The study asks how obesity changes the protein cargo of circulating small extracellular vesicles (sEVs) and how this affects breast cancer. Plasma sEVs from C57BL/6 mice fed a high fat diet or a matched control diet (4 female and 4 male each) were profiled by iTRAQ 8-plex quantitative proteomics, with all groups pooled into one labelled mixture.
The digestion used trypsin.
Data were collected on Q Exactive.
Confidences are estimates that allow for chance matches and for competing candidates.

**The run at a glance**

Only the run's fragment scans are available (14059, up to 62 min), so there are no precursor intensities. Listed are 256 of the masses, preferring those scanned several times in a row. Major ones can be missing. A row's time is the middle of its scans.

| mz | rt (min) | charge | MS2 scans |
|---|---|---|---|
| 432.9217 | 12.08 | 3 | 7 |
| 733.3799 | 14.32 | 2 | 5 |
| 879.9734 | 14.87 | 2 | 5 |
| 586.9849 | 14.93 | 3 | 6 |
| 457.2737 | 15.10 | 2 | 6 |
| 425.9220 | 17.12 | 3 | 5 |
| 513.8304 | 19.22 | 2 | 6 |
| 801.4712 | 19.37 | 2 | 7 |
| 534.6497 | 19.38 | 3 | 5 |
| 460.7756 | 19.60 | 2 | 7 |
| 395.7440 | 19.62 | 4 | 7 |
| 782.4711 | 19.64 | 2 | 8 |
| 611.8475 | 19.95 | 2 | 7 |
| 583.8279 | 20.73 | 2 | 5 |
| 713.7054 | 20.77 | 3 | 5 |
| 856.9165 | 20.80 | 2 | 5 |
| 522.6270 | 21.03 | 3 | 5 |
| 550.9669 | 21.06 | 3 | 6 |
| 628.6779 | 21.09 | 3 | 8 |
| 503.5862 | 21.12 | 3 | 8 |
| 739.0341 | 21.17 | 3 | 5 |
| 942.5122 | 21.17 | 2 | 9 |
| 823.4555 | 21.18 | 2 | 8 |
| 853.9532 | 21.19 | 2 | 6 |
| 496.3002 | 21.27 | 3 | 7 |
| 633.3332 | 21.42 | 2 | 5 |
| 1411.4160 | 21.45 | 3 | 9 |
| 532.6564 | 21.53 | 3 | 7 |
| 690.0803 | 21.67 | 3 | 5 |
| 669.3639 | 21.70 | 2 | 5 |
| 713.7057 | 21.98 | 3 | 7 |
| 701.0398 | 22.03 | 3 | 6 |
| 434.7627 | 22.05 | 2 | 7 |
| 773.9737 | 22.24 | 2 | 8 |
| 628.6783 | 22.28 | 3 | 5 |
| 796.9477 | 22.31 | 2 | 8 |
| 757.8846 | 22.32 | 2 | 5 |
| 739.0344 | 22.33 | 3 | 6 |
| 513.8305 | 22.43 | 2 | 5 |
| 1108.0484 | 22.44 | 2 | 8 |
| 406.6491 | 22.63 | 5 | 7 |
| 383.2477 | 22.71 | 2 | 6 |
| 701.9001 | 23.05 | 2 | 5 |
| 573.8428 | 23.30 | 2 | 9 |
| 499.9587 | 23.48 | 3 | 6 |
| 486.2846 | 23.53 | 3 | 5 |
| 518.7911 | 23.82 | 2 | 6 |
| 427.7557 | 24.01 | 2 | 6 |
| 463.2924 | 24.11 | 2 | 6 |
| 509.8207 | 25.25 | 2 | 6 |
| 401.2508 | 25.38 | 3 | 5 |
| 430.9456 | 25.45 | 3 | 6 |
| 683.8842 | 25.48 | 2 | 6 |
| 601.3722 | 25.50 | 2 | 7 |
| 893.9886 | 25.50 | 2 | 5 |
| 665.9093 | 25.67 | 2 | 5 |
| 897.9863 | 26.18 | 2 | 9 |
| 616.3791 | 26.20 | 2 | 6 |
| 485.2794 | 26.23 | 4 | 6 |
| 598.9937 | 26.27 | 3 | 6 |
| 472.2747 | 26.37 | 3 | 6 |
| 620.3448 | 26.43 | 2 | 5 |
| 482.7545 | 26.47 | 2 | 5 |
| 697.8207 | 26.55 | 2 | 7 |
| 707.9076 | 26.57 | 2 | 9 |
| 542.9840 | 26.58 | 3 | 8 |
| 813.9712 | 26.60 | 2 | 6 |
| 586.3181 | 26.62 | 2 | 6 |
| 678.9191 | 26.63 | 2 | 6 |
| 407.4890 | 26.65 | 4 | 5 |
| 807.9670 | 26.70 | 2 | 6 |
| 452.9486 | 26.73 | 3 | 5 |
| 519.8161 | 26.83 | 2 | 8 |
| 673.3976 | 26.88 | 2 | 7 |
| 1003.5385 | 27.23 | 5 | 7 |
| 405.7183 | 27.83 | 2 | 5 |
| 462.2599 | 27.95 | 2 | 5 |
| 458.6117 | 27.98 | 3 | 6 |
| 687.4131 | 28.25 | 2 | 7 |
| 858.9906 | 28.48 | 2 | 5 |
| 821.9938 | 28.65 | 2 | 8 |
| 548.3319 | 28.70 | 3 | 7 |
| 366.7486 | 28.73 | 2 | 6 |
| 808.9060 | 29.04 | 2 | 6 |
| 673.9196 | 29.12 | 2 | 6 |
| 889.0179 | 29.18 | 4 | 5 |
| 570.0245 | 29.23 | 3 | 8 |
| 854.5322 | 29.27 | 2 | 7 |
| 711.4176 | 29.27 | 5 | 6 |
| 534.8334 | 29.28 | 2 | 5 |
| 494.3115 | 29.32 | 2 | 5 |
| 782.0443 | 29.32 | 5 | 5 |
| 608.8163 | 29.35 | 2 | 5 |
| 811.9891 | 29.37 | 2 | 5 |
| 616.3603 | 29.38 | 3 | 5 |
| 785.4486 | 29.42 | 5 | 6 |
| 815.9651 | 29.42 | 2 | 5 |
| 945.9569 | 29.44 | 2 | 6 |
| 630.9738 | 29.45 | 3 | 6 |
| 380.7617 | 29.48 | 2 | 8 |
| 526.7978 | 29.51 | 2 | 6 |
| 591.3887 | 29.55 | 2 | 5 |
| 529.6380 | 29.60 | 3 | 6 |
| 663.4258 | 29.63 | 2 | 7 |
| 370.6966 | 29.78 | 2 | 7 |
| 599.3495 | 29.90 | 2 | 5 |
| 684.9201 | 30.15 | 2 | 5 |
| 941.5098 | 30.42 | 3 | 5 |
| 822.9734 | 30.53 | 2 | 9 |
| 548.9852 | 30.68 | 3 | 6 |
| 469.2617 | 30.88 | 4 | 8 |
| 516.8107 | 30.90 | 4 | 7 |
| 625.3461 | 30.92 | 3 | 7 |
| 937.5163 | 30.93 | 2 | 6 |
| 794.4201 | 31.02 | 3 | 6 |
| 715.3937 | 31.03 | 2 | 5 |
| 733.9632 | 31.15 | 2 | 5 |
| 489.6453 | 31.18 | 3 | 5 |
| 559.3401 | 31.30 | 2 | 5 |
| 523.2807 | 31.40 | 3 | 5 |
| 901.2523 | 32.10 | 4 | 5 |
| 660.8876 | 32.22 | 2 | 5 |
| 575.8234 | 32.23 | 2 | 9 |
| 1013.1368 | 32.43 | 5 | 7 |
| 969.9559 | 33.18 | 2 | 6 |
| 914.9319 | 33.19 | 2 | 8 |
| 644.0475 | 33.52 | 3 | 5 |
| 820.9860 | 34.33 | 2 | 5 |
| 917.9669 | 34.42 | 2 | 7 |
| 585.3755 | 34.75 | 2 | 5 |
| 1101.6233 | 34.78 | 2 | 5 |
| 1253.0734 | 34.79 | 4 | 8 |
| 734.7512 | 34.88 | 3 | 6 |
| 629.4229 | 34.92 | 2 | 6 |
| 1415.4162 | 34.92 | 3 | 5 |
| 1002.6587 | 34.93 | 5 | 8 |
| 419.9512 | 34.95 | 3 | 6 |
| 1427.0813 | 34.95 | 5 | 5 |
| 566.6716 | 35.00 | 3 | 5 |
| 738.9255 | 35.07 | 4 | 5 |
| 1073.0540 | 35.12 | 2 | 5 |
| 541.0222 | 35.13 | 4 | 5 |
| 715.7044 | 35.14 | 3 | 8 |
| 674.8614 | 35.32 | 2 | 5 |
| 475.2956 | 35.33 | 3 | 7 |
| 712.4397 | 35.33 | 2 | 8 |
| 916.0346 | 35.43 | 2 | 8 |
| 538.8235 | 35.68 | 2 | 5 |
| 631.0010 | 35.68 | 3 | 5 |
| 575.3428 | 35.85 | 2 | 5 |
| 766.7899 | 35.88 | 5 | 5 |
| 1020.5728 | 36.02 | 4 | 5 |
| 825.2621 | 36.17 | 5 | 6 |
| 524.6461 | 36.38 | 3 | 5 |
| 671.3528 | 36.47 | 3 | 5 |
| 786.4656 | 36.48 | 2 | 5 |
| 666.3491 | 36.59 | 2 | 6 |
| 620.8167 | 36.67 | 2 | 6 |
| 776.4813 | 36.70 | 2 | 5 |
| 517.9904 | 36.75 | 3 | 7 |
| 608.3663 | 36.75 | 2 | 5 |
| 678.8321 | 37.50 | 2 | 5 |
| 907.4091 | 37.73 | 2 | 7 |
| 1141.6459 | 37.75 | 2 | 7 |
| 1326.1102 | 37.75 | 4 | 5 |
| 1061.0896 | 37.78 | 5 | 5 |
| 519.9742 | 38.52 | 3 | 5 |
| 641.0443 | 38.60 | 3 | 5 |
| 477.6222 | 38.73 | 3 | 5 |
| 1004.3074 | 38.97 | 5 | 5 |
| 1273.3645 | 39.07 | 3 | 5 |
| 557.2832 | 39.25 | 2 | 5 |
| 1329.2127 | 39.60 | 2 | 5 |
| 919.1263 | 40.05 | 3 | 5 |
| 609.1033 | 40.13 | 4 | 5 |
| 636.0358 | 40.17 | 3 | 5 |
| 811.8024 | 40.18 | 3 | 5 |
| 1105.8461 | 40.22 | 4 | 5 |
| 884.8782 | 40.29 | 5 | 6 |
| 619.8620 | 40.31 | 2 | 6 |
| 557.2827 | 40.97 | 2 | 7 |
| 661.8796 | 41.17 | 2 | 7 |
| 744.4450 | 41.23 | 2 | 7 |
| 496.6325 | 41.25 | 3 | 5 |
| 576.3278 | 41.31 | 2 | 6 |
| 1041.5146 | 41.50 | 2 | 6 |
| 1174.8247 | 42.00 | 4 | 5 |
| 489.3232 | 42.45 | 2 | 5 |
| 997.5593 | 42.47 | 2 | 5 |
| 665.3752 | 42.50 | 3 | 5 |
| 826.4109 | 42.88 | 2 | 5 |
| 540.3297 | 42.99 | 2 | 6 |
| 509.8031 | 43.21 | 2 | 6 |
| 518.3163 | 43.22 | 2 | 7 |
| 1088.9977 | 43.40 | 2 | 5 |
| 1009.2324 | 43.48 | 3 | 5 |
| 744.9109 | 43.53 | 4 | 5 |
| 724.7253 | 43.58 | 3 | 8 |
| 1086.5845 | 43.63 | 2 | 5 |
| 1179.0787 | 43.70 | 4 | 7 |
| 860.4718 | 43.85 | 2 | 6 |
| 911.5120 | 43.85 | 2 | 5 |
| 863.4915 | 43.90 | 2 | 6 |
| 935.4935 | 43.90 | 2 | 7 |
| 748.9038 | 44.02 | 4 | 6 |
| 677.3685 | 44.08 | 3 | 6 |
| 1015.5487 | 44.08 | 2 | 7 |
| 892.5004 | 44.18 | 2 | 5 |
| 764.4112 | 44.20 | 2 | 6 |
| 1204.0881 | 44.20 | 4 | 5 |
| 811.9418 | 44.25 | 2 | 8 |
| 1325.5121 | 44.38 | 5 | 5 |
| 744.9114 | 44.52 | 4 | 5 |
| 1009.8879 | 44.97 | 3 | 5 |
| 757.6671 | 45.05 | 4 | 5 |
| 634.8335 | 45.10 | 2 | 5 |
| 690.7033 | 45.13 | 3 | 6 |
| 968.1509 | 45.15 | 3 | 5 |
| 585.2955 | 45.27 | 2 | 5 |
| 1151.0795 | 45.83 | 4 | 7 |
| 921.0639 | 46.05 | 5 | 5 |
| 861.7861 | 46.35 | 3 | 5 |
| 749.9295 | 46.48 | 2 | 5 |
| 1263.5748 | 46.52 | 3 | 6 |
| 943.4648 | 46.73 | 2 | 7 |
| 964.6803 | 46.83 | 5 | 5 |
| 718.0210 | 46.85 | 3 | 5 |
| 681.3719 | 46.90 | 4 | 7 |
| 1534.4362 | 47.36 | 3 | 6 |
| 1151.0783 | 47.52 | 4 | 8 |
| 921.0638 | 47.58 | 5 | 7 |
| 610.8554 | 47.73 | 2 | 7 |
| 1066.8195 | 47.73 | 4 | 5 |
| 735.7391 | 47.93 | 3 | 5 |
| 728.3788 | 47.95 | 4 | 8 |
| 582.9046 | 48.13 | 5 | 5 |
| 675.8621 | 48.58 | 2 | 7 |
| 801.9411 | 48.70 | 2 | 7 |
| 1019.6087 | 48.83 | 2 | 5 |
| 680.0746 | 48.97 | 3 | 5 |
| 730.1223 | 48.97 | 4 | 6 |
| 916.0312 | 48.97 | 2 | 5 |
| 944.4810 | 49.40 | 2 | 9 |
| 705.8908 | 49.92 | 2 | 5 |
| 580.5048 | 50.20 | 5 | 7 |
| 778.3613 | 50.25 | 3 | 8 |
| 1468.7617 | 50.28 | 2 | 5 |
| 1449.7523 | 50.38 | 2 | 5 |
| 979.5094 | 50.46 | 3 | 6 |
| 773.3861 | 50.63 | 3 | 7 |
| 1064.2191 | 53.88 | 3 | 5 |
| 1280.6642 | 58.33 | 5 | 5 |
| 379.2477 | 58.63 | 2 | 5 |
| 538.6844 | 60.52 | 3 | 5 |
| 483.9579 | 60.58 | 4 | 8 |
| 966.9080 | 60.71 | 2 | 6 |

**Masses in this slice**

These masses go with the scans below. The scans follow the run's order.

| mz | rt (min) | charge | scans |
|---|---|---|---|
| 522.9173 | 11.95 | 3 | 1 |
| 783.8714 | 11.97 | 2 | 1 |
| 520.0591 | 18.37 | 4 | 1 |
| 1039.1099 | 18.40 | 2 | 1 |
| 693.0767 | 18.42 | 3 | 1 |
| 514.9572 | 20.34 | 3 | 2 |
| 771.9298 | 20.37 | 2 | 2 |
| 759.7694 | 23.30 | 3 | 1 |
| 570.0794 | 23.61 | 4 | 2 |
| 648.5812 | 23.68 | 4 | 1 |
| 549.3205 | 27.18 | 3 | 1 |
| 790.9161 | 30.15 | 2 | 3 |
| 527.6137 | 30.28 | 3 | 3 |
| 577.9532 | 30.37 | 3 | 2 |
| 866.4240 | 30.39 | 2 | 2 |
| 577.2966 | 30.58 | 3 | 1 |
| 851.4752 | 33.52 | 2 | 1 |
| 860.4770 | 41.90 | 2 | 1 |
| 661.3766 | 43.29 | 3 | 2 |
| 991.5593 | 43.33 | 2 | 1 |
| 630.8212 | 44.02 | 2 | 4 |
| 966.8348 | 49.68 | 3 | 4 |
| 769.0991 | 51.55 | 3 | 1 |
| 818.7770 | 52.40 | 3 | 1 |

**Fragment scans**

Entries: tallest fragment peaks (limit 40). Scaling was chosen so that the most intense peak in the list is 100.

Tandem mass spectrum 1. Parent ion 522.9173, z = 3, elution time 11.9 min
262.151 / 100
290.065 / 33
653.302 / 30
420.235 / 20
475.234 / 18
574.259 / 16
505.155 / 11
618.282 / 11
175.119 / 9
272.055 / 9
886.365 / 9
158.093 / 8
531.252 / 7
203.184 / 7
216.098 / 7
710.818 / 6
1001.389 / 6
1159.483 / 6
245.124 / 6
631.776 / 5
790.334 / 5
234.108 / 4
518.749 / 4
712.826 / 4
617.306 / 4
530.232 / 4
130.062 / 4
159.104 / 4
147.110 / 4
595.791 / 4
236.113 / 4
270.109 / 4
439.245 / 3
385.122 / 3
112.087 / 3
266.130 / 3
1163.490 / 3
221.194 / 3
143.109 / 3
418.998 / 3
Peaks accounted for: y1 175.119; y2 262.151; y5 531.252; y5++ 266.130; y6 618.282; y8 790.334; y12++ 574.259; b1 420.235; b7++ 475.234; b8++ 518.749; b10++ 595.791; b11++ 653.302; y1-NH3 158.093; y2-NH3 245.124; int(PGD) 270.109; imm(R-NH3) 112.087
Peptide matches:
1. (itraq8)-DGGSRGDSPGDSR [near certain, 99%]

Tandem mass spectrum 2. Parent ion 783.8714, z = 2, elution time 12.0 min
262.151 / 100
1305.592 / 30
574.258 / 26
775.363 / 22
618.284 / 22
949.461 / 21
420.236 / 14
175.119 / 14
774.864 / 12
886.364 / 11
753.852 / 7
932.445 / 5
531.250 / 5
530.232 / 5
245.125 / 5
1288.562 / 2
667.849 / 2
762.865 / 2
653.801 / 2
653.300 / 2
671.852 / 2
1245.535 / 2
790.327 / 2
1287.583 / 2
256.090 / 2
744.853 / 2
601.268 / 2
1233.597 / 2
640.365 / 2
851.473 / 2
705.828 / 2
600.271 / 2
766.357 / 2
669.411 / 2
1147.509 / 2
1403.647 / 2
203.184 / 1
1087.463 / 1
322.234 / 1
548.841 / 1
The same neutral mass as scan 1, at another charge and at about the same time. Recurring here: scan 1's b1, b11++, y1, y2, y5, y6, y8 and y12++.
Peaks accounted for: y1 175.119; y2 262.151; y5 531.250; y6 618.284; y8 790.327; y12 1147.509; y12++ 574.258; b1 420.236; b7 949.461; b11 1305.592; b11++ 653.300; y2-NH3 245.125; y6-H2O 600.271; y6-NH3 601.268; b7-NH3 932.445; b11-H2O 1287.583; b11-NH3 1288.562; precursor-H2O++ 774.864; precursor-NH3++ 775.363; b11++ isotope 653.801
Peptide matches:
1. (itraq8)-DGGSRGDSPGDSR [near certain, 99%]

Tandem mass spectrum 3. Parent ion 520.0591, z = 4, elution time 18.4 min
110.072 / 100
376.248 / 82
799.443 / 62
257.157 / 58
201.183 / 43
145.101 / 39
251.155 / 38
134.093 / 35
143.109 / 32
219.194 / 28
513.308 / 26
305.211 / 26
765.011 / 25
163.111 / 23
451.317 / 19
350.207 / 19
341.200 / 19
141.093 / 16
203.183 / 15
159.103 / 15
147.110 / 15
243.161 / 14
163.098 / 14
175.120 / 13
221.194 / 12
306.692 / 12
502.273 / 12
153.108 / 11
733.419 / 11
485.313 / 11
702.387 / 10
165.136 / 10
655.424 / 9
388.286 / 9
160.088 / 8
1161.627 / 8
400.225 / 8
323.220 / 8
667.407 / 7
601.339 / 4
Peaks accounted for: y1 175.120; y4 502.273; y5 601.339; y6 702.387; y7 799.443; y7++ 400.225; y10++ 733.419; b1 376.248; b2 513.308; b2++ 257.157; b3++ 306.692; b4++ 350.207; b4-H2O++ 341.200; a2 485.313; int(SFK(itraq8)) 667.407; imm(H) 110.072; intact tag 305.211
Peptide matches:
1. (itraq8)-AHVSFK(itraq8)PTVAQQR [near certain, 99%]

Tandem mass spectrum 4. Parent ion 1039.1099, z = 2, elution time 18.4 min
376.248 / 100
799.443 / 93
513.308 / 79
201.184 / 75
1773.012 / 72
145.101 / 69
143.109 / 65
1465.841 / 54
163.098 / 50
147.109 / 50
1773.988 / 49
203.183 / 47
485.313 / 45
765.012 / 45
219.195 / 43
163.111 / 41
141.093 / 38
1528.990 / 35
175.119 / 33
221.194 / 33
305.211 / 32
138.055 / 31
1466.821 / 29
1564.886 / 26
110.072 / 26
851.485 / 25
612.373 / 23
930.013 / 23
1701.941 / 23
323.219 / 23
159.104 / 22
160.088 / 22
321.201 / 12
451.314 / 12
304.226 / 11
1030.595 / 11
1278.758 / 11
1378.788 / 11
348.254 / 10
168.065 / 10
The same neutral mass as scan 3, in a different charge state and at about the same time. The peaks in common include that scan's b1, b2, y1 and y7.
Peaks accounted for: y1 175.119; y7 799.443; y9 1378.788; y10 1465.841; y11 1564.886; y12 1701.941; y12++ 851.485; b1 376.248; b2 513.308; b3 612.373; b6 1278.758; a1 348.254; a2 485.313; precursor-NH3++ 1030.595; imm(H) 110.072; intact tag 305.211
Peptide matches:
1. (itraq8)-AHVSFK(itraq8)PTVAQQR [near certain, 99%]

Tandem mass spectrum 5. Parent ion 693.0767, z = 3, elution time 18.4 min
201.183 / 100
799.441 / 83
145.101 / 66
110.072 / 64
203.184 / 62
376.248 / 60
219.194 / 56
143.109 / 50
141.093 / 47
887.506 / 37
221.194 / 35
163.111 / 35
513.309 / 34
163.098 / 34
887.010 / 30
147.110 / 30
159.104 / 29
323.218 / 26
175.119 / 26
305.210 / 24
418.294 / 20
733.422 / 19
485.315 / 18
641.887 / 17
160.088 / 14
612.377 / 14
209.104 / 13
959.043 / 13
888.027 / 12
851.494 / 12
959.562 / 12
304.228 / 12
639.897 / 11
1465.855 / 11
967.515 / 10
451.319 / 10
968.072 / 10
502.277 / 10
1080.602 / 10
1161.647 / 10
Same neutral mass as scan 3, at another charge and at about the same time. Shared peaks include scan 3's b1, b2, y1, y4, y7 and y10++.
Peaks accounted for: y1 175.119; y4 502.277; y7 799.441; y10 1465.855; y10++ 733.422; y12++ 851.494; b1 376.248; b2 513.309; b3 612.377; b6++ 639.897; b11++ 888.027; a2 485.315; imm(H) 110.072
Peptide matches:
1. (itraq8)-AHVSFK(itraq8)PTVAQQR [near certain, 99%]

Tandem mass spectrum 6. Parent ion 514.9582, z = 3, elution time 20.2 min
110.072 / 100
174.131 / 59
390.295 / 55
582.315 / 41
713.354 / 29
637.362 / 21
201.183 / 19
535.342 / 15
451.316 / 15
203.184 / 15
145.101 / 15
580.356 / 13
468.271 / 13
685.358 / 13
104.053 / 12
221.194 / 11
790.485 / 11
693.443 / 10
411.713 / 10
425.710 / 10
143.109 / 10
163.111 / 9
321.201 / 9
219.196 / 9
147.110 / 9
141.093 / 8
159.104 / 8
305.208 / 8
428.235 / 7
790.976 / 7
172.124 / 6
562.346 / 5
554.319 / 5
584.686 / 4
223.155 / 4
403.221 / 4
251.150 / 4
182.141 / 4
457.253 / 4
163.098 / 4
Peaks accounted for: y1 451.316; y2 580.356; y3 693.443; b1 468.271; b2 582.315; b3 713.354; b4++ 425.710; y2-H2O 562.346; a2 554.319; a3 685.358; int(HL-CO) 223.155; int(HL) 251.150; imm(M) 104.053; imm(H) 110.072; intact tag 305.208
Peptide matches:
1. (itraq8)-YNMHLEK(itraq8) [near certain, 99%]

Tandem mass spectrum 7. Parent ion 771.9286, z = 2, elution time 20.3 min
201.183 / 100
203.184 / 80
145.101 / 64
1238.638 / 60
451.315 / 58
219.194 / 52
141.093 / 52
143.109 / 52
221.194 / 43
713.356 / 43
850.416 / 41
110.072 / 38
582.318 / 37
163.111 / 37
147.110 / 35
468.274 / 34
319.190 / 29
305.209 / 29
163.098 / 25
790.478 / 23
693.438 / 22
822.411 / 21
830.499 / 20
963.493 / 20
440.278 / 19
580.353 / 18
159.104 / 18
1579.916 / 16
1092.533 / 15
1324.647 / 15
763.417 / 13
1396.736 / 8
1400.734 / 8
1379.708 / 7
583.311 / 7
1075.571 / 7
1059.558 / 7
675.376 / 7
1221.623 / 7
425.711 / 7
Same neutral mass as scan 6, at another charge and at about the same time. Shared peaks include scan 6's b1, b2, b3, b4++, y1, y2 and y3.
Peaks accounted for: y1 451.315; y2 580.353; y3 693.438; y4 830.499; y6 1075.571; b1 468.274; b2 582.318; b3 713.356; b4 850.416; b4++ 425.711; b5 963.493; b6 1092.533; a1 440.278; precursor-NH3++ 763.417; imm(H) 110.072; intact tag 305.209
Peptide matches:
1. (itraq8)-YNMHLEK(itraq8) [near certain, 99%]

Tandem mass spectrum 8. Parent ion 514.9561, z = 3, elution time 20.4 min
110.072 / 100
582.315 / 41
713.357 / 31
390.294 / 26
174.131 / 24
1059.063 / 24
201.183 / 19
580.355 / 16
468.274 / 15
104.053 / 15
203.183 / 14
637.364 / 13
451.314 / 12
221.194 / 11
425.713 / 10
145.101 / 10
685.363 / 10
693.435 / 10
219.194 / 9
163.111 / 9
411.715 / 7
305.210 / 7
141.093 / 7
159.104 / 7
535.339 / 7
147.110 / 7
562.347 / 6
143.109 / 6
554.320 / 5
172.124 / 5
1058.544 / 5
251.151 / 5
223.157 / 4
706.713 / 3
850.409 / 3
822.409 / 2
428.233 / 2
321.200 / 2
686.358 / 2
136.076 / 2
Same neutral mass as scan 7, in a different charge state and at about the same time. Recurring here: scan 7's b1, b2, b3, b4, b4++, y1, y2 and y3.
Peaks accounted for: y1 451.314; y2 580.355; y3 693.435; b1 468.274; b2 582.315; b3 713.357; b4 850.409; b4++ 425.713; y2-H2O 562.347; y6-NH3 1058.544; a2 554.320; a3 685.363; imm(M) 104.053; imm(H) 110.072; imm(Y) 136.076; intact tag 305.210
Peptide matches:
1. (itraq8)-YNMHLEK(itraq8) [near certain, 99%]

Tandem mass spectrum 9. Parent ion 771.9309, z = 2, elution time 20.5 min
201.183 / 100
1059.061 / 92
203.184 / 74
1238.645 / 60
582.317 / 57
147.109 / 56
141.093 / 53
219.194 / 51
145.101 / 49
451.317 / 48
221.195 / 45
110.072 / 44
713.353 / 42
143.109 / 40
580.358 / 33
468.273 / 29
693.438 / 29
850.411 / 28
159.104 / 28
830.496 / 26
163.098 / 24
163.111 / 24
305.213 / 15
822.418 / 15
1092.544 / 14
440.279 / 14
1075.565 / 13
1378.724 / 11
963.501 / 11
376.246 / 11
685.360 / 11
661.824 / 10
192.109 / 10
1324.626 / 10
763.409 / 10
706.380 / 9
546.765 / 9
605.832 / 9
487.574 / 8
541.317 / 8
The same neutral mass as scan 8, in a different charge state and at about the same time. Shared peaks include that scan's b1, b2, b3, b4, y1, y2 and y3.
Peaks accounted for: y1 451.317; y2 580.358; y3 693.438; y4 830.496; y6 1075.565; b1 468.273; b2 582.317; b3 713.353; b4 850.411; b5 963.501; b6 1092.544; b6++ 546.765; a1 440.279; a3 685.360; a4 822.418; precursor-NH3++ 763.409; imm(H) 110.072; intact tag 305.213
Peptide matches:
1. (itraq8)-YNMHLEK(itraq8) [near certain, 99%]

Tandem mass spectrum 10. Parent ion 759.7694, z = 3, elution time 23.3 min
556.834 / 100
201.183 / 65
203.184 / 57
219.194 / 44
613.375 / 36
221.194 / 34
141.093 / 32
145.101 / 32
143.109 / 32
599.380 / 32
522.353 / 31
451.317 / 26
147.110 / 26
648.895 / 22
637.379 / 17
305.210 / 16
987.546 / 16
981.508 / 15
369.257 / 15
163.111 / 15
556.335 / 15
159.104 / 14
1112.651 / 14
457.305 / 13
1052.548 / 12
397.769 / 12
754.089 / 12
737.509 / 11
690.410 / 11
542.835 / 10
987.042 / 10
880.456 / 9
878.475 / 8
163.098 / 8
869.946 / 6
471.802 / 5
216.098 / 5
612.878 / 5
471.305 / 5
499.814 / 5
Peaks accounted for: y1 451.317; y2 522.353; y3 637.379; y5 880.456; y6 981.508; y7 1052.548; b1 737.509; b1++ 369.257; b2++ 397.769; b3++ 471.305; b4++ 499.814; b5 1112.651; b5++ 556.834; b6++ 613.375; b7++ 648.895; b11++ 878.475; b8-H2O++ 690.410; precursor-NH3+++ 754.089; int(TN) 216.098; intact tag 305.210; b3++ isotope 471.802
Peptide matches:
1. (itraq8)-K(itraq8)GFGNIATNEDAK(itraq8) [near certain, 99%]

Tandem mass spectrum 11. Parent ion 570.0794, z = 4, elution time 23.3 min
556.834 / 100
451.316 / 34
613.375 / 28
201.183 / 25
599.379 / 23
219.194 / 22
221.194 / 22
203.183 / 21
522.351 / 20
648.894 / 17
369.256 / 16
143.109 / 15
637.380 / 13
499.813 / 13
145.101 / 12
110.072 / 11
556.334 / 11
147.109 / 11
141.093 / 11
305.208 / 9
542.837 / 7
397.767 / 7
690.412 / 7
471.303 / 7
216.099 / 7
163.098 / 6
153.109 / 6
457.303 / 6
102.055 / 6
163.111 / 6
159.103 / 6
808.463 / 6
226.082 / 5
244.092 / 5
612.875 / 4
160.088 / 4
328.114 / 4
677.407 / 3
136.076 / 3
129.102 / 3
The same neutral mass as scan 10, in a different charge state and at about the same time. Shared peaks include scan 10's b3++, b4++, b5++, b6++, b7++, y1, y2 and y3.
Peaks accounted for: y1 451.316; y2 522.351; y3 637.380; b1++ 369.256; b2++ 397.767; b3++ 471.303; b4++ 499.813; b5++ 556.834; b6++ 613.375; b7++ 648.894; b8-H2O++ 690.412; int(NE-H2O) 226.082; int(NE) 244.092; imm(E) 102.055; intact tag 305.208
Peptide matches:
1. (itraq8)-K(itraq8)GFGNIATNEDAK(itraq8) [near certain, 99%]

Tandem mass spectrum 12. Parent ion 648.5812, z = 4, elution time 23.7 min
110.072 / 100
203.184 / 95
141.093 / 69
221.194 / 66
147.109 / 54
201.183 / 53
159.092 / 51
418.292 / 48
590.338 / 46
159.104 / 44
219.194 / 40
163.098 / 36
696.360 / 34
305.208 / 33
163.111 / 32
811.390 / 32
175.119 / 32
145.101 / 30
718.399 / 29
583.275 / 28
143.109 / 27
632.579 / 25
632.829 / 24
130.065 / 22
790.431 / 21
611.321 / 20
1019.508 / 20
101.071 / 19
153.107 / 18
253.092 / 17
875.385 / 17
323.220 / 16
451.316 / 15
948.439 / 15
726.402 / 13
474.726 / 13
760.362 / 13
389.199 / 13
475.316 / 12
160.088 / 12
Peaks accounted for: y1 175.119; y6 760.362; y7 875.385; b1 418.292; b2 475.316; b3 590.338; b4 718.399; b6 1019.508; b7++ 726.402; b8++ 790.431; b10+++ 611.321; y5-CH4SO 583.275; y6-CH4SO 696.360; y7-CH4SO 811.390; y8-CH4SO 948.439; precursor-CH4SO++++ 632.579; imm(Q) 101.071; imm(H) 110.072; imm(W) 159.092; precursor-CH4SO++++ isotope 632.829
Peptide matches:
1. (itraq8)-IGDQWDK(itraq8)QHDLGHM(ox)MR [toss-up, 50%]
2. (itraq8)-IGDQWDK(itraq8)QHDLGHMM(ox)R [toss-up, 45%]

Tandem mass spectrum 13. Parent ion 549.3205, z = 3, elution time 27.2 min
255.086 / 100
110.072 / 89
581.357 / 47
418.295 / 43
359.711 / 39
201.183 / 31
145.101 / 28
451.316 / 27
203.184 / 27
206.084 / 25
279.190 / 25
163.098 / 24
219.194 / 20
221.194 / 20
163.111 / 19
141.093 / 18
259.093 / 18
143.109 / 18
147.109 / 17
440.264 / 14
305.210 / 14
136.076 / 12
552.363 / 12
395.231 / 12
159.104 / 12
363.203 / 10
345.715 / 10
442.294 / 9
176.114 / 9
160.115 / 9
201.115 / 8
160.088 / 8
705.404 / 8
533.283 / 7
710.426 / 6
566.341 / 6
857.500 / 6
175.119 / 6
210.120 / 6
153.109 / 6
Peaks accounted for: y1 451.316; y2 552.363; y4 710.426; y5 857.500; b1 418.295; b2 581.357; b3++ 359.711; b4++ 395.231; imm(H) 110.072; imm(Y) 136.076; intact tag 305.210
Peptide matches:
1. (itraq8)-LYHAFSATK(itraq8) [near certain, 99%]

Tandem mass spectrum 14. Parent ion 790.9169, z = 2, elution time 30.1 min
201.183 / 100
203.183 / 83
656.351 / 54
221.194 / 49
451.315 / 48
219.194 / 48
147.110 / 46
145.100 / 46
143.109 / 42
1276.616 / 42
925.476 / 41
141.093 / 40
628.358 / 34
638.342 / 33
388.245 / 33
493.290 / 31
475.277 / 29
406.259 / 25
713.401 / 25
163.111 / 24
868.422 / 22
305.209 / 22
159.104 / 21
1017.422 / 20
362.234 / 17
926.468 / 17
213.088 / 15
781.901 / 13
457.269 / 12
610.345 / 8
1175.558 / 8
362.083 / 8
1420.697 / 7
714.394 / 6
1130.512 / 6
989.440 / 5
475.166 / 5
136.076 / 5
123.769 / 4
Peaks accounted for: y1 451.315; y3 713.401; y5 925.476; y7 1175.558; b1 406.259; b2 493.290; b3 656.351; b5 868.422; b6 1017.422; b7 1130.512; b2-H2O 475.277; b3-H2O 638.342; a3 628.358; precursor-H2O++ 781.901; int(PDC[+45.9877]) 362.083; int(PDC[+45.9877]I) 475.166; imm(Y) 136.076; intact tag 305.209
Peptide matches:
1. [+304.2054]-TSYPDC[+45.9877]IK[+304.2054] [very likely, 90%]

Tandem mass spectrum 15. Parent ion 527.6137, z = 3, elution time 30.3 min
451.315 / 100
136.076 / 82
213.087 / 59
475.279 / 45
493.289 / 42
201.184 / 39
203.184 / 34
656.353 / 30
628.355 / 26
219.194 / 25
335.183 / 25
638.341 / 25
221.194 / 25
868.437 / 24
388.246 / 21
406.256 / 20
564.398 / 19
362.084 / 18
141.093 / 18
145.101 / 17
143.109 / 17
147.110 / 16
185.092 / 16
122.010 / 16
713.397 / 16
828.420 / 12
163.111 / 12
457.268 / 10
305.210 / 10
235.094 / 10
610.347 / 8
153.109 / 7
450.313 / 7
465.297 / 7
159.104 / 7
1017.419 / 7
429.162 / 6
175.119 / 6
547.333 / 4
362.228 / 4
The same neutral mass as scan 14, in a different charge state and at about the same time. Shared peaks include scan 14's b1, b2, b3, b5, b6, y1 and y3.
Peaks accounted for: y1 451.315; y2 564.398; y3 713.397; y4 828.420; b1 406.256; b2 493.289; b3 656.353; b5 868.437; b6 1017.419; b2-H2O 475.279; b3-H2O 638.341; a2 465.297; a3 628.355; int(PD-CO) 185.092; int(PD) 213.087; int(PDC[+45.9877]) 362.084; imm(Y) 136.076; intact tag 305.210
Peptide matches:
1. [+304.2054]-TSYPDC[+45.9877]IK[+304.2054] [very likely, 90%]

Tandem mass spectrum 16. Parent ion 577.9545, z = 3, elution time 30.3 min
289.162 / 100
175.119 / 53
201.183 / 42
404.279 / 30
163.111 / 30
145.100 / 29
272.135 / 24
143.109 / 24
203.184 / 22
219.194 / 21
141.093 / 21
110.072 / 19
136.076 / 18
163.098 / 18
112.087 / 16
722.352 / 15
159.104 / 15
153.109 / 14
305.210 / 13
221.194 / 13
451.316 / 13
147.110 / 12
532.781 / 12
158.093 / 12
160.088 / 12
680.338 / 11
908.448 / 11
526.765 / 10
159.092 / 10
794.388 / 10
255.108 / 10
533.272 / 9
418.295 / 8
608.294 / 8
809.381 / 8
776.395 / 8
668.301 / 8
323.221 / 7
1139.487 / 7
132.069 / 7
Peaks accounted for: y1 175.119; y2 289.162; y5 680.338; y6 809.381; y7 908.448; y8++ 532.781; b1 404.279; b3 668.301; b6++ 526.765; b7++ 608.294; b9++ 722.352; y1-NH3 158.093; y2-NH3 272.135; imm(R-NH3) 112.087; imm(Y) 136.076
Peptide matches:
1. [+304.2054]-VC[+45.9877]N[+0.9840]RVEYLN[+0.9840]NR [very likely, 90%]

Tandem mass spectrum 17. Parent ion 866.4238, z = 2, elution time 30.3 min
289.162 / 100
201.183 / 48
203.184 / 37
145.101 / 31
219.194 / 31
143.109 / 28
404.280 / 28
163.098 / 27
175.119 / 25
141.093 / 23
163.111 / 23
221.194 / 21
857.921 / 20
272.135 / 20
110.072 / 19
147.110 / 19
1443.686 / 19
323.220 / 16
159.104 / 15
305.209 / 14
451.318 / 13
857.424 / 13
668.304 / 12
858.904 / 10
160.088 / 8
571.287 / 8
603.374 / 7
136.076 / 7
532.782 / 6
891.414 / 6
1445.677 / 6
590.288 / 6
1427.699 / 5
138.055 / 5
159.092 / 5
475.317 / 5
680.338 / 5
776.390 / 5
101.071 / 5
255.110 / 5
Same neutral mass as scan 16, in a different charge state and at about the same time. The peaks in common include that scan's b1, b3, y1, y2, y5 and y8++.
Peaks accounted for: y1 175.119; y2 289.162; y5 680.338; y8++ 532.782; y9++ 590.288; b1 404.280; b3 668.304; b9 1443.686; y2-NH3 272.135; y7-NH3 891.414; precursor-H2O++ 857.424; precursor-NH3++ 857.921; imm(Y) 136.076
Peptide matches:
1. [+304.2054]-VC[+45.9877]N[+0.9840]RVEYLN[+0.9840]NR [likely, 75%]
2. other [long shot, 25%]

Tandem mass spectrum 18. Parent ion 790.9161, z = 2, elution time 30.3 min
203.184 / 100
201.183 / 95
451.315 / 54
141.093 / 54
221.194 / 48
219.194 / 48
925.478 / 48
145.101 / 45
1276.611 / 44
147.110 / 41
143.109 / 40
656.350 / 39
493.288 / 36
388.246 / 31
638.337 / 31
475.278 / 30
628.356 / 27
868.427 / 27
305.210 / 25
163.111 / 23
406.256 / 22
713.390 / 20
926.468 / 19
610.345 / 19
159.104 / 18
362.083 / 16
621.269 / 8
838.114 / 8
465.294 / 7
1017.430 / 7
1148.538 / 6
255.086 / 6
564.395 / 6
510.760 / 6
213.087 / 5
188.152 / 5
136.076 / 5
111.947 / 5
Same precursor as scan 14 and at about the same time. The peaks in common include scan 14's b1, b2, b3, b5, b6, y1, y3 and y5.
Peaks accounted for: y1 451.315; y2 564.395; y3 713.390; y5 925.478; b1 406.256; b2 493.288; b3 656.350; b5 868.427; b6 1017.430; b2-H2O 475.278; b3-H2O 638.337; a2 465.294; a3 628.356; int(PDC[+45.9877]) 362.083; imm(Y) 136.076; intact tag 305.210
Peptide matches:
1. [+304.2054]-TSYPDC[+45.9877]IK[+304.2054] [very likely, 90%]

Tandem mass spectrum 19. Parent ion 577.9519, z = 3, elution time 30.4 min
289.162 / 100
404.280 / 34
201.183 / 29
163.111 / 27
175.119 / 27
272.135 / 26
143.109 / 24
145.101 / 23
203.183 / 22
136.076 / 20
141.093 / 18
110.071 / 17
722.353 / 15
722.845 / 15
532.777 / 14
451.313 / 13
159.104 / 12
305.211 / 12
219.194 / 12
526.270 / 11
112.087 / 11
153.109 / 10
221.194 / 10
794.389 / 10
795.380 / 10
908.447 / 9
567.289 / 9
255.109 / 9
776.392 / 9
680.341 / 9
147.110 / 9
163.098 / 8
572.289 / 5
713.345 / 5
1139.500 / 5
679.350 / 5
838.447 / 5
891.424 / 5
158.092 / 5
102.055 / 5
Same precursor as scan 16 and at about the same time. Shared peaks include scan 16's b1, b9++, y1, y2, y5, y7 and y8++.
Peaks accounted for: y1 175.119; y2 289.162; y5 680.341; y7 908.447; y8++ 532.777; b1 404.280; b9++ 722.353; y1-NH3 158.092; y2-NH3 272.135; y7-NH3 891.424; b9-H2O++ 713.345; imm(E) 102.055; imm(R-NH3) 112.087; imm(Y) 136.076; intact tag 305.211
Peptide matches:
1. [+304.2054]-VC[+45.9877]N[+0.9840]RVEYLN[+0.9840]NR [very likely, 85%]
2. other [long shot, 15%]

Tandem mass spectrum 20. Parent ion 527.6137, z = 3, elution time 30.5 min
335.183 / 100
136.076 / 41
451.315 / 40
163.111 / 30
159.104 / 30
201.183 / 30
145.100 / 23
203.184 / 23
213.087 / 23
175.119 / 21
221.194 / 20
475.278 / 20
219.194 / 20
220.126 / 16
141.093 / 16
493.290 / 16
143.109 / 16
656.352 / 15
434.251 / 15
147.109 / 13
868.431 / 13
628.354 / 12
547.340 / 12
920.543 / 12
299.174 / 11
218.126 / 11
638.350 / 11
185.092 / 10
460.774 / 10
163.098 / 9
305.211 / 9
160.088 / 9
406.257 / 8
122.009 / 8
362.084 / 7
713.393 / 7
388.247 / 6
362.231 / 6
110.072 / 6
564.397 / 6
Same precursor as scan 15 and at about the same time. Recurring here: scan 15's b1, b2, b3, b5, y1, y2 and y3.
Peaks accounted for: y1 451.315; y2 564.397; y3 713.393; b1 406.257; b2 493.290; b3 656.352; b5 868.431; b2-H2O 475.278; a3 628.354; int(PDC[+45.9877]) 362.084; imm(Y) 136.076; intact tag 305.211
Peptide matches:
1. [+304.2054]-TSYPDC[+45.9877]IK[+304.2054] [very likely, 90%]

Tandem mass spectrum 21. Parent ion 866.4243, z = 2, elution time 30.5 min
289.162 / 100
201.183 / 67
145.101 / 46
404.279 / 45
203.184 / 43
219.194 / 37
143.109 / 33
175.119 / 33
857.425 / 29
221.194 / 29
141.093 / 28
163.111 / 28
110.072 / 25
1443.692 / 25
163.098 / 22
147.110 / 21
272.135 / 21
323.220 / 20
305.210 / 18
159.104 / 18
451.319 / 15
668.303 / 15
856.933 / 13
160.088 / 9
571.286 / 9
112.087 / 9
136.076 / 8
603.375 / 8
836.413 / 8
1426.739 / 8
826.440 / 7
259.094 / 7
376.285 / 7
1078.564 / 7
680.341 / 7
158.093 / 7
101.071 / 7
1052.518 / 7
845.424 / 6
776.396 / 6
The same neutral mass as scan 19, at another charge and at about the same time. Recurring here: scan 19's b1, y1, y2 and y5.
Peaks accounted for: y1 175.119; y2 289.162; y5 680.341; b1 404.279; b3 668.303; b6 1052.518; b9 1443.692; y1-NH3 158.093; y2-NH3 272.135; a1 376.285; precursor-H2O++ 857.425; imm(R-NH3) 112.087; imm(Y) 136.076; intact tag 305.210
Peptide matches:
1. [+304.2054]-VC[+45.9877]N[+0.9840]RVEYLN[+0.9840]NR [likely, 70%]
2. other [long shot, 30%]

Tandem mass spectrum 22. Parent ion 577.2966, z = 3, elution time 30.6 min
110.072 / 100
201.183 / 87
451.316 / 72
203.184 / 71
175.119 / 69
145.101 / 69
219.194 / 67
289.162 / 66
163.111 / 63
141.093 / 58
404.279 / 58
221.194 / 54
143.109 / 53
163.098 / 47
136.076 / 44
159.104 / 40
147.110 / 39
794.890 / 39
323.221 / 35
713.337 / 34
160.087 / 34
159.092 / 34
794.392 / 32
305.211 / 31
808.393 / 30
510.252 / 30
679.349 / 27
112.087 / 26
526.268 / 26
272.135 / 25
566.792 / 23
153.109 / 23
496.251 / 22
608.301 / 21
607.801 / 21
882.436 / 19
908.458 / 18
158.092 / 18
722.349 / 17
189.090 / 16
Relative to scan 19, this peptide measures about 1.97 Da lighter. The peaks in common include that scan's b1, y1 and y2.
Peaks accounted for: y1 175.119; y2 289.162; y5 679.349; y6 808.393; b1 404.279; b6++ 526.268; b7++ 607.801; y1-NH3 158.092; y2-NH3 272.135; imm(R-NH3) 112.087; imm(Y) 136.076; intact tag 305.211; b7++ isotope 608.301
Peptide matches:
1. [+304.2054]-VC[+45.9877]NRVEYLNNR [very likely, 90%]

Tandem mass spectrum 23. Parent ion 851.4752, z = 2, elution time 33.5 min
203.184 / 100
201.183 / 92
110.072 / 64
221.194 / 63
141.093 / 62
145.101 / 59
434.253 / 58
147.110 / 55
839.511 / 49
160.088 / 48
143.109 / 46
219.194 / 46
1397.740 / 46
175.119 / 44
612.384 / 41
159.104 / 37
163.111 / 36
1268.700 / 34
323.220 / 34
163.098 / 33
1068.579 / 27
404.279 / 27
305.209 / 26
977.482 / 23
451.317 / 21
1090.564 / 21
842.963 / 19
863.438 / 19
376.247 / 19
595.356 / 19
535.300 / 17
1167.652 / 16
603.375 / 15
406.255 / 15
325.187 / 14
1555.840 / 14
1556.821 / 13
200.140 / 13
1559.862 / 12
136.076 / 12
Peaks accounted for: y1 175.119; y5 612.384; y7 839.511; y9 1068.579; y10 1167.652; y11 1268.700; b1 434.253; b2 535.300; b5 863.438; b6 977.482; b7 1090.564; y5-NH3 595.356; b10-NH3 1397.740; a1 406.255; precursor-NH3++ 842.963; int(NIP) 325.187
Peptide matches:
1. (itraq8)-ETVNDNIPLNLR [near certain, 99%]

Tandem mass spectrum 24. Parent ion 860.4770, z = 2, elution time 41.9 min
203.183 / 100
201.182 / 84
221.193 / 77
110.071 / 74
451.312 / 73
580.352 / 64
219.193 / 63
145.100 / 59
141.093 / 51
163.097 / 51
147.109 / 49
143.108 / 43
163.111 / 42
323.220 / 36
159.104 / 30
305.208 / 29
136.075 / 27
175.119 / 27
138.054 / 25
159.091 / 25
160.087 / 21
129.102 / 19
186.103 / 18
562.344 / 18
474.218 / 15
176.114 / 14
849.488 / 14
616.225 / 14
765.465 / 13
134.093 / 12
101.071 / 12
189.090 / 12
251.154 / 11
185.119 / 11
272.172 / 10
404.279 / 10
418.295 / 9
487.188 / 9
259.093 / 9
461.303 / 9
Peaks accounted for: nothing assigned
Peptide matches: no confident match

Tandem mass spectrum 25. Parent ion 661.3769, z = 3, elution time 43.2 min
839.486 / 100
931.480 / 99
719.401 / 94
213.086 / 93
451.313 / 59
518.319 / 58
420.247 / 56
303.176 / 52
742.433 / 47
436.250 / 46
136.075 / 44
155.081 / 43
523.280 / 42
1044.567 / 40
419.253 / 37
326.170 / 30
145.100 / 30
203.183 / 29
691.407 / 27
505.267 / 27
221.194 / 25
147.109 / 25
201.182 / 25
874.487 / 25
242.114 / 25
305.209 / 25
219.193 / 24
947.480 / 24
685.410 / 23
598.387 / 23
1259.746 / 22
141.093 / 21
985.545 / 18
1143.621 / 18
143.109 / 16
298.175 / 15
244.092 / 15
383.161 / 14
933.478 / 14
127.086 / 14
Peaks accounted for: y1 451.313; y2 598.387; y3 685.410; y4 742.433; y5 839.486; y5++ 420.247; b1 436.250; b2 523.280; b4 719.401; b6 931.480; b7 1044.567; b8 1143.621; b2-H2O 505.267; a4 691.407; int(PG-CO) 127.086; int(PG) 155.081; int(PD) 213.086; int(PDL) 326.170; intact tag 305.209
Peptide matches:
1. (itraq8)-MSPVPDLVPGSFK(itraq8) [near certain, 99%]

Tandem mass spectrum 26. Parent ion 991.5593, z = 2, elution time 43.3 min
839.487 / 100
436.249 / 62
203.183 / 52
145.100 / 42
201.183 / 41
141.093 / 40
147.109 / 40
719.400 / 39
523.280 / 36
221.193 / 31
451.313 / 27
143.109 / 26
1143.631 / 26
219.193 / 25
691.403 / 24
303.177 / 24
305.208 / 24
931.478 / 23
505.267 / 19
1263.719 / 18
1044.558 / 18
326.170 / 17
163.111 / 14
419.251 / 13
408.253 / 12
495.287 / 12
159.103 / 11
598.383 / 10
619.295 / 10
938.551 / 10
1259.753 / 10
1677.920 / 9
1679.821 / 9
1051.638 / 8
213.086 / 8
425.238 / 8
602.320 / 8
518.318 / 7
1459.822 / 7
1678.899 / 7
Same neutral mass as scan 25, in a different charge state and at about the same time. The peaks in common include scan 25's b2, b4, b6, b7, b8, y1, y2 and y5.
Peaks accounted for: y1 451.313; y2 598.383; y5 839.487; y6 938.551; y7 1051.638; y9 1263.719; y11 1459.822; b1 436.249; b2 523.280; b4 719.400; b6 931.478; b7 1044.558; b8 1143.631; b2-H2O 505.267; b3-H2O 602.320; a1 408.253; a2 495.287; a4 691.403; int(PD) 213.086; int(PDL) 326.170; int(VPDL) 425.238; intact tag 305.208
Peptide matches:
1. (itraq8)-MSPVPDLVPGSFK(itraq8) [near certain, 99%]

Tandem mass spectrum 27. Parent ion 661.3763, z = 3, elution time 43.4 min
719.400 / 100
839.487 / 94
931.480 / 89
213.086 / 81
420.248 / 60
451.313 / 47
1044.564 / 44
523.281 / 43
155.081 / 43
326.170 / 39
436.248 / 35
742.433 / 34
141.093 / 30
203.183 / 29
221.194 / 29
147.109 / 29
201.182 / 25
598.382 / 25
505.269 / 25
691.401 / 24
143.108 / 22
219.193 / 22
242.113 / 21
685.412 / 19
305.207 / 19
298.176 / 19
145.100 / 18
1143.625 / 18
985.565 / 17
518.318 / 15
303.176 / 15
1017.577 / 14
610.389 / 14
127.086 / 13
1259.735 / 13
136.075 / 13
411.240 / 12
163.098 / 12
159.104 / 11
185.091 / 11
The same precursor as scan 25 and at about the same time. Recurring here: that scan's b7, b8, y1, y2, y3, y4, y5 and y5++.
Peaks accounted for: y1 451.313; y2 598.382; y3 685.412; y4 742.433; y5 839.487; y5++ 420.248; b1 436.248; b2 523.281; b4 719.400; b6 931.480; b7 1044.564; b8 1143.625; y5-H2O++ 411.240; b2-H2O 505.269; a4 691.401; int(PG-CO) 127.086; int(PG) 155.081; int(SP) 185.091; int(PD) 213.086; int(PGS) 242.113; int(PDL) 326.170
Peptide matches:
1. (itraq8)-MSPVPDLVPGSFK(itraq8) [near certain, 99%]

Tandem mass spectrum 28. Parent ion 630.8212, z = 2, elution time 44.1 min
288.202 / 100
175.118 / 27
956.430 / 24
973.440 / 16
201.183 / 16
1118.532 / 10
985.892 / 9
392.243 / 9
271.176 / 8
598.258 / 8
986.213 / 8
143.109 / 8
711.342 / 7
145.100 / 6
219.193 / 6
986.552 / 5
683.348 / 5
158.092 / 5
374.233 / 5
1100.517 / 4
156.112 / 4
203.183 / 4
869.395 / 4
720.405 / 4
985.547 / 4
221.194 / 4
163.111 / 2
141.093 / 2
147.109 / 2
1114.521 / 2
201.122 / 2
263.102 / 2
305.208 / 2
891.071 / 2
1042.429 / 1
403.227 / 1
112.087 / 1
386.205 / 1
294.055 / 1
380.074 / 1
Peaks accounted for: y1 175.118; y2 288.202; y3 403.227; y6 720.405; y7 869.395; b1 392.243; b3 598.258; b4 711.342; b6 973.440; y1-NH3 158.092; y2-NH3 271.176; y3-NH3 386.205; a4 683.348; int(FD) 263.102; imm(R-NH3) 112.087; intact tag 305.208
Peptide matches:
1. [+304.2054]-SC[+45.9877]GLFDLR [very likely, 90%]

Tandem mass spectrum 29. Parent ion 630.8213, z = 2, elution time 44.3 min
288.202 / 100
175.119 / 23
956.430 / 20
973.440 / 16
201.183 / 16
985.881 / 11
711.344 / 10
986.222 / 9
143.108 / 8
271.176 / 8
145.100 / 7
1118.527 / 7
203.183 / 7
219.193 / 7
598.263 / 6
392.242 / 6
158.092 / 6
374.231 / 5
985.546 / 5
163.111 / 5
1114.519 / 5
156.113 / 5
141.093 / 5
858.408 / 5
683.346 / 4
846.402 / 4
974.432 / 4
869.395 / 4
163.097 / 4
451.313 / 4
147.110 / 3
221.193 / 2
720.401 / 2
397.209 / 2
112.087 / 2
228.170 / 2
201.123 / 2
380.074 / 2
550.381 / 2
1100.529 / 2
Same precursor as scan 28 and at about the same time. The peaks in common include scan 28's b1, b3, b4, b6, y1, y2, y6 and y7.
Peaks accounted for: y1 175.119; y2 288.202; y6 720.401; y7 869.395; b1 392.242; b3 598.263; b4 711.344; b5 858.408; b6 973.440; y1-NH3 158.092; y2-NH3 271.176; a4 683.346; imm(R-NH3) 112.087
Peptide matches:
1. [+304.2054]-SC[+45.9877]GLFDLR [very likely, 90%]

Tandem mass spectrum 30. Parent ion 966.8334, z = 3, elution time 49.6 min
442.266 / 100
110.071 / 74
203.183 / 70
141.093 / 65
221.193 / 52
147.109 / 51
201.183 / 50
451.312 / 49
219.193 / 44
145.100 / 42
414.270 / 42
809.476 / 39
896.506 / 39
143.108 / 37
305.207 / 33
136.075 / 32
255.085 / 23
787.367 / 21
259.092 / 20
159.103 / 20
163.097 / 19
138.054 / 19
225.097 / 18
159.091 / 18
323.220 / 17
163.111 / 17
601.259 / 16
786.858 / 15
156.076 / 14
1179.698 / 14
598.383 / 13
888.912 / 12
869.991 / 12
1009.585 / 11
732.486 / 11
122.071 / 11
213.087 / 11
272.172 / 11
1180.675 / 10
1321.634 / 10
Peaks accounted for: nothing assigned
Peptide matches: no peptide assigned

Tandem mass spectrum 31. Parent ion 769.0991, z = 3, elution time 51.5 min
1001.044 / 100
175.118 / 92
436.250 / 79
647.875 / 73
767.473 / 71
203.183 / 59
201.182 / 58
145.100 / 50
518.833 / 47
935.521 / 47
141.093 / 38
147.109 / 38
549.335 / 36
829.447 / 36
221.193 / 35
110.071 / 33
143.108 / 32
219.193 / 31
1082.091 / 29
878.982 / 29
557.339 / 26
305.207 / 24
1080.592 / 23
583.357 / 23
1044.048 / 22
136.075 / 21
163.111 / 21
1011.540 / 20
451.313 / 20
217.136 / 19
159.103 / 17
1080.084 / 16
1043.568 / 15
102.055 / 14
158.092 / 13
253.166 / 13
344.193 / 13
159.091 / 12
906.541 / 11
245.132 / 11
Peaks accounted for: y1 175.118; y5 557.339; y7 767.473; y9++ 518.833; y10++ 583.357; y11++ 647.875; y14++ 829.447; y15++ 878.982; y16++ 935.521; b1 436.250; b2 549.335; b6 1011.540; y1-NH3 158.092; y3-NH3 344.193; y8-NH3 906.541; imm(E) 102.055
Peptide matches:
1. (itraq8)-MLVTFDEELRPLPVSVR [near certain, 99%]

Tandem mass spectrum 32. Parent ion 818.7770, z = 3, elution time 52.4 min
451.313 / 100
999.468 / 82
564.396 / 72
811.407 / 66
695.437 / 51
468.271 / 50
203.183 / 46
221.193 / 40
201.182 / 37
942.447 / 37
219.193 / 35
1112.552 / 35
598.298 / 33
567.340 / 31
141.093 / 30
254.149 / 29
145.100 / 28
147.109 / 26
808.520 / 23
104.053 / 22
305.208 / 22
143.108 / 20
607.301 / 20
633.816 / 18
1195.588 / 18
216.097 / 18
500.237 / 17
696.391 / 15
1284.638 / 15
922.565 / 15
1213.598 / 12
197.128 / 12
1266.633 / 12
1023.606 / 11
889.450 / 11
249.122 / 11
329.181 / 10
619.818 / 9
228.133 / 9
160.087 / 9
Peaks accounted for: y1 451.313; y2 564.396; y3 695.437; y4 808.520; y5 922.565; y6 1023.606; b1 468.271; b2 567.340; b4 811.407; b5 942.447; b6 999.468; b7 1112.552; b8 1213.598; b9 1284.638; b8-H2O 1195.588; b9-H2O 1266.633; int(TN) 216.097; int(NL) 228.133; int(FT) 249.122; int(TNL) 329.181; imm(M) 104.053; intact tag 305.208
Peptide matches:
1. (itraq8)-YVEDMGLTAFTNLMIK(itraq8) [near certain, 99%]

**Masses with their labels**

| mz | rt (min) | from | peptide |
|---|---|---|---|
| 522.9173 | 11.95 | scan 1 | (itraq8)-DGGSRGDSPGDSR |
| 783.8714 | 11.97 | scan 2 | (itraq8)-DGGSRGDSPGDSR |
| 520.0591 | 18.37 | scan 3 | (itraq8)-AHVSFK(itraq8)PTVAQQR |
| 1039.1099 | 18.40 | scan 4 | (itraq8)-AHVSFK(itraq8)PTVAQQR |
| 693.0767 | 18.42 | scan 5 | (itraq8)-AHVSFK(itraq8)PTVAQQR |
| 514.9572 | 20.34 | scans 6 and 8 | (itraq8)-YNMHLEK(itraq8) |
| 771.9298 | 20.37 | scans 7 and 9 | (itraq8)-YNMHLEK(itraq8) |
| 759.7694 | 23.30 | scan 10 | (itraq8)-K(itraq8)GFGNIATNEDAK(itraq8) |
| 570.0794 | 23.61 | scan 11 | (itraq8)-K(itraq8)GFGNIATNEDAK(itraq8) |
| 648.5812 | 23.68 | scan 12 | (itraq8)-IGDQWDK(itraq8)QHDLGHM(ox)MR (site uncertain) |
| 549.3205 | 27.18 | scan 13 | (itraq8)-LYHAFSATK(itraq8) |
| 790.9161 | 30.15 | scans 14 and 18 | [+304.2054]-TSYPDC[+45.9877]IK[+304.2054] |
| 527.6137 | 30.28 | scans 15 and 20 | [+304.2054]-TSYPDC[+45.9877]IK[+304.2054] |
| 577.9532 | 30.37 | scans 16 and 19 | [+304.2054]-VC[+45.9877]N[+0.9840]RVEYLN[+0.9840]NR |
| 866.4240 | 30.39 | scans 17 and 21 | [+304.2054]-VC[+45.9877]N[+0.9840]RVEYLN[+0.9840]NR (uncertain) |
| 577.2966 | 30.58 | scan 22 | [+304.2054]-VC[+45.9877]NRVEYLNNR |
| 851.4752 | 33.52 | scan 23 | (itraq8)-ETVNDNIPLNLR |
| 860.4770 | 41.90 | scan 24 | unknown |
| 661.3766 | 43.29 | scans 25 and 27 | (itraq8)-MSPVPDLVPGSFK(itraq8) |
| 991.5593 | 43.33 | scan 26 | (itraq8)-MSPVPDLVPGSFK(itraq8) |
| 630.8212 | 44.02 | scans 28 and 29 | [+304.2054]-SC[+45.9877]GLFDLR |
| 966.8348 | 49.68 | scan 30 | unknown |
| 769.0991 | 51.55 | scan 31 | (itraq8)-MLVTFDEELRPLPVSVR |
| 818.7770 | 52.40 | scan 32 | (itraq8)-YVEDMGLTAFTNLMIK(itraq8) |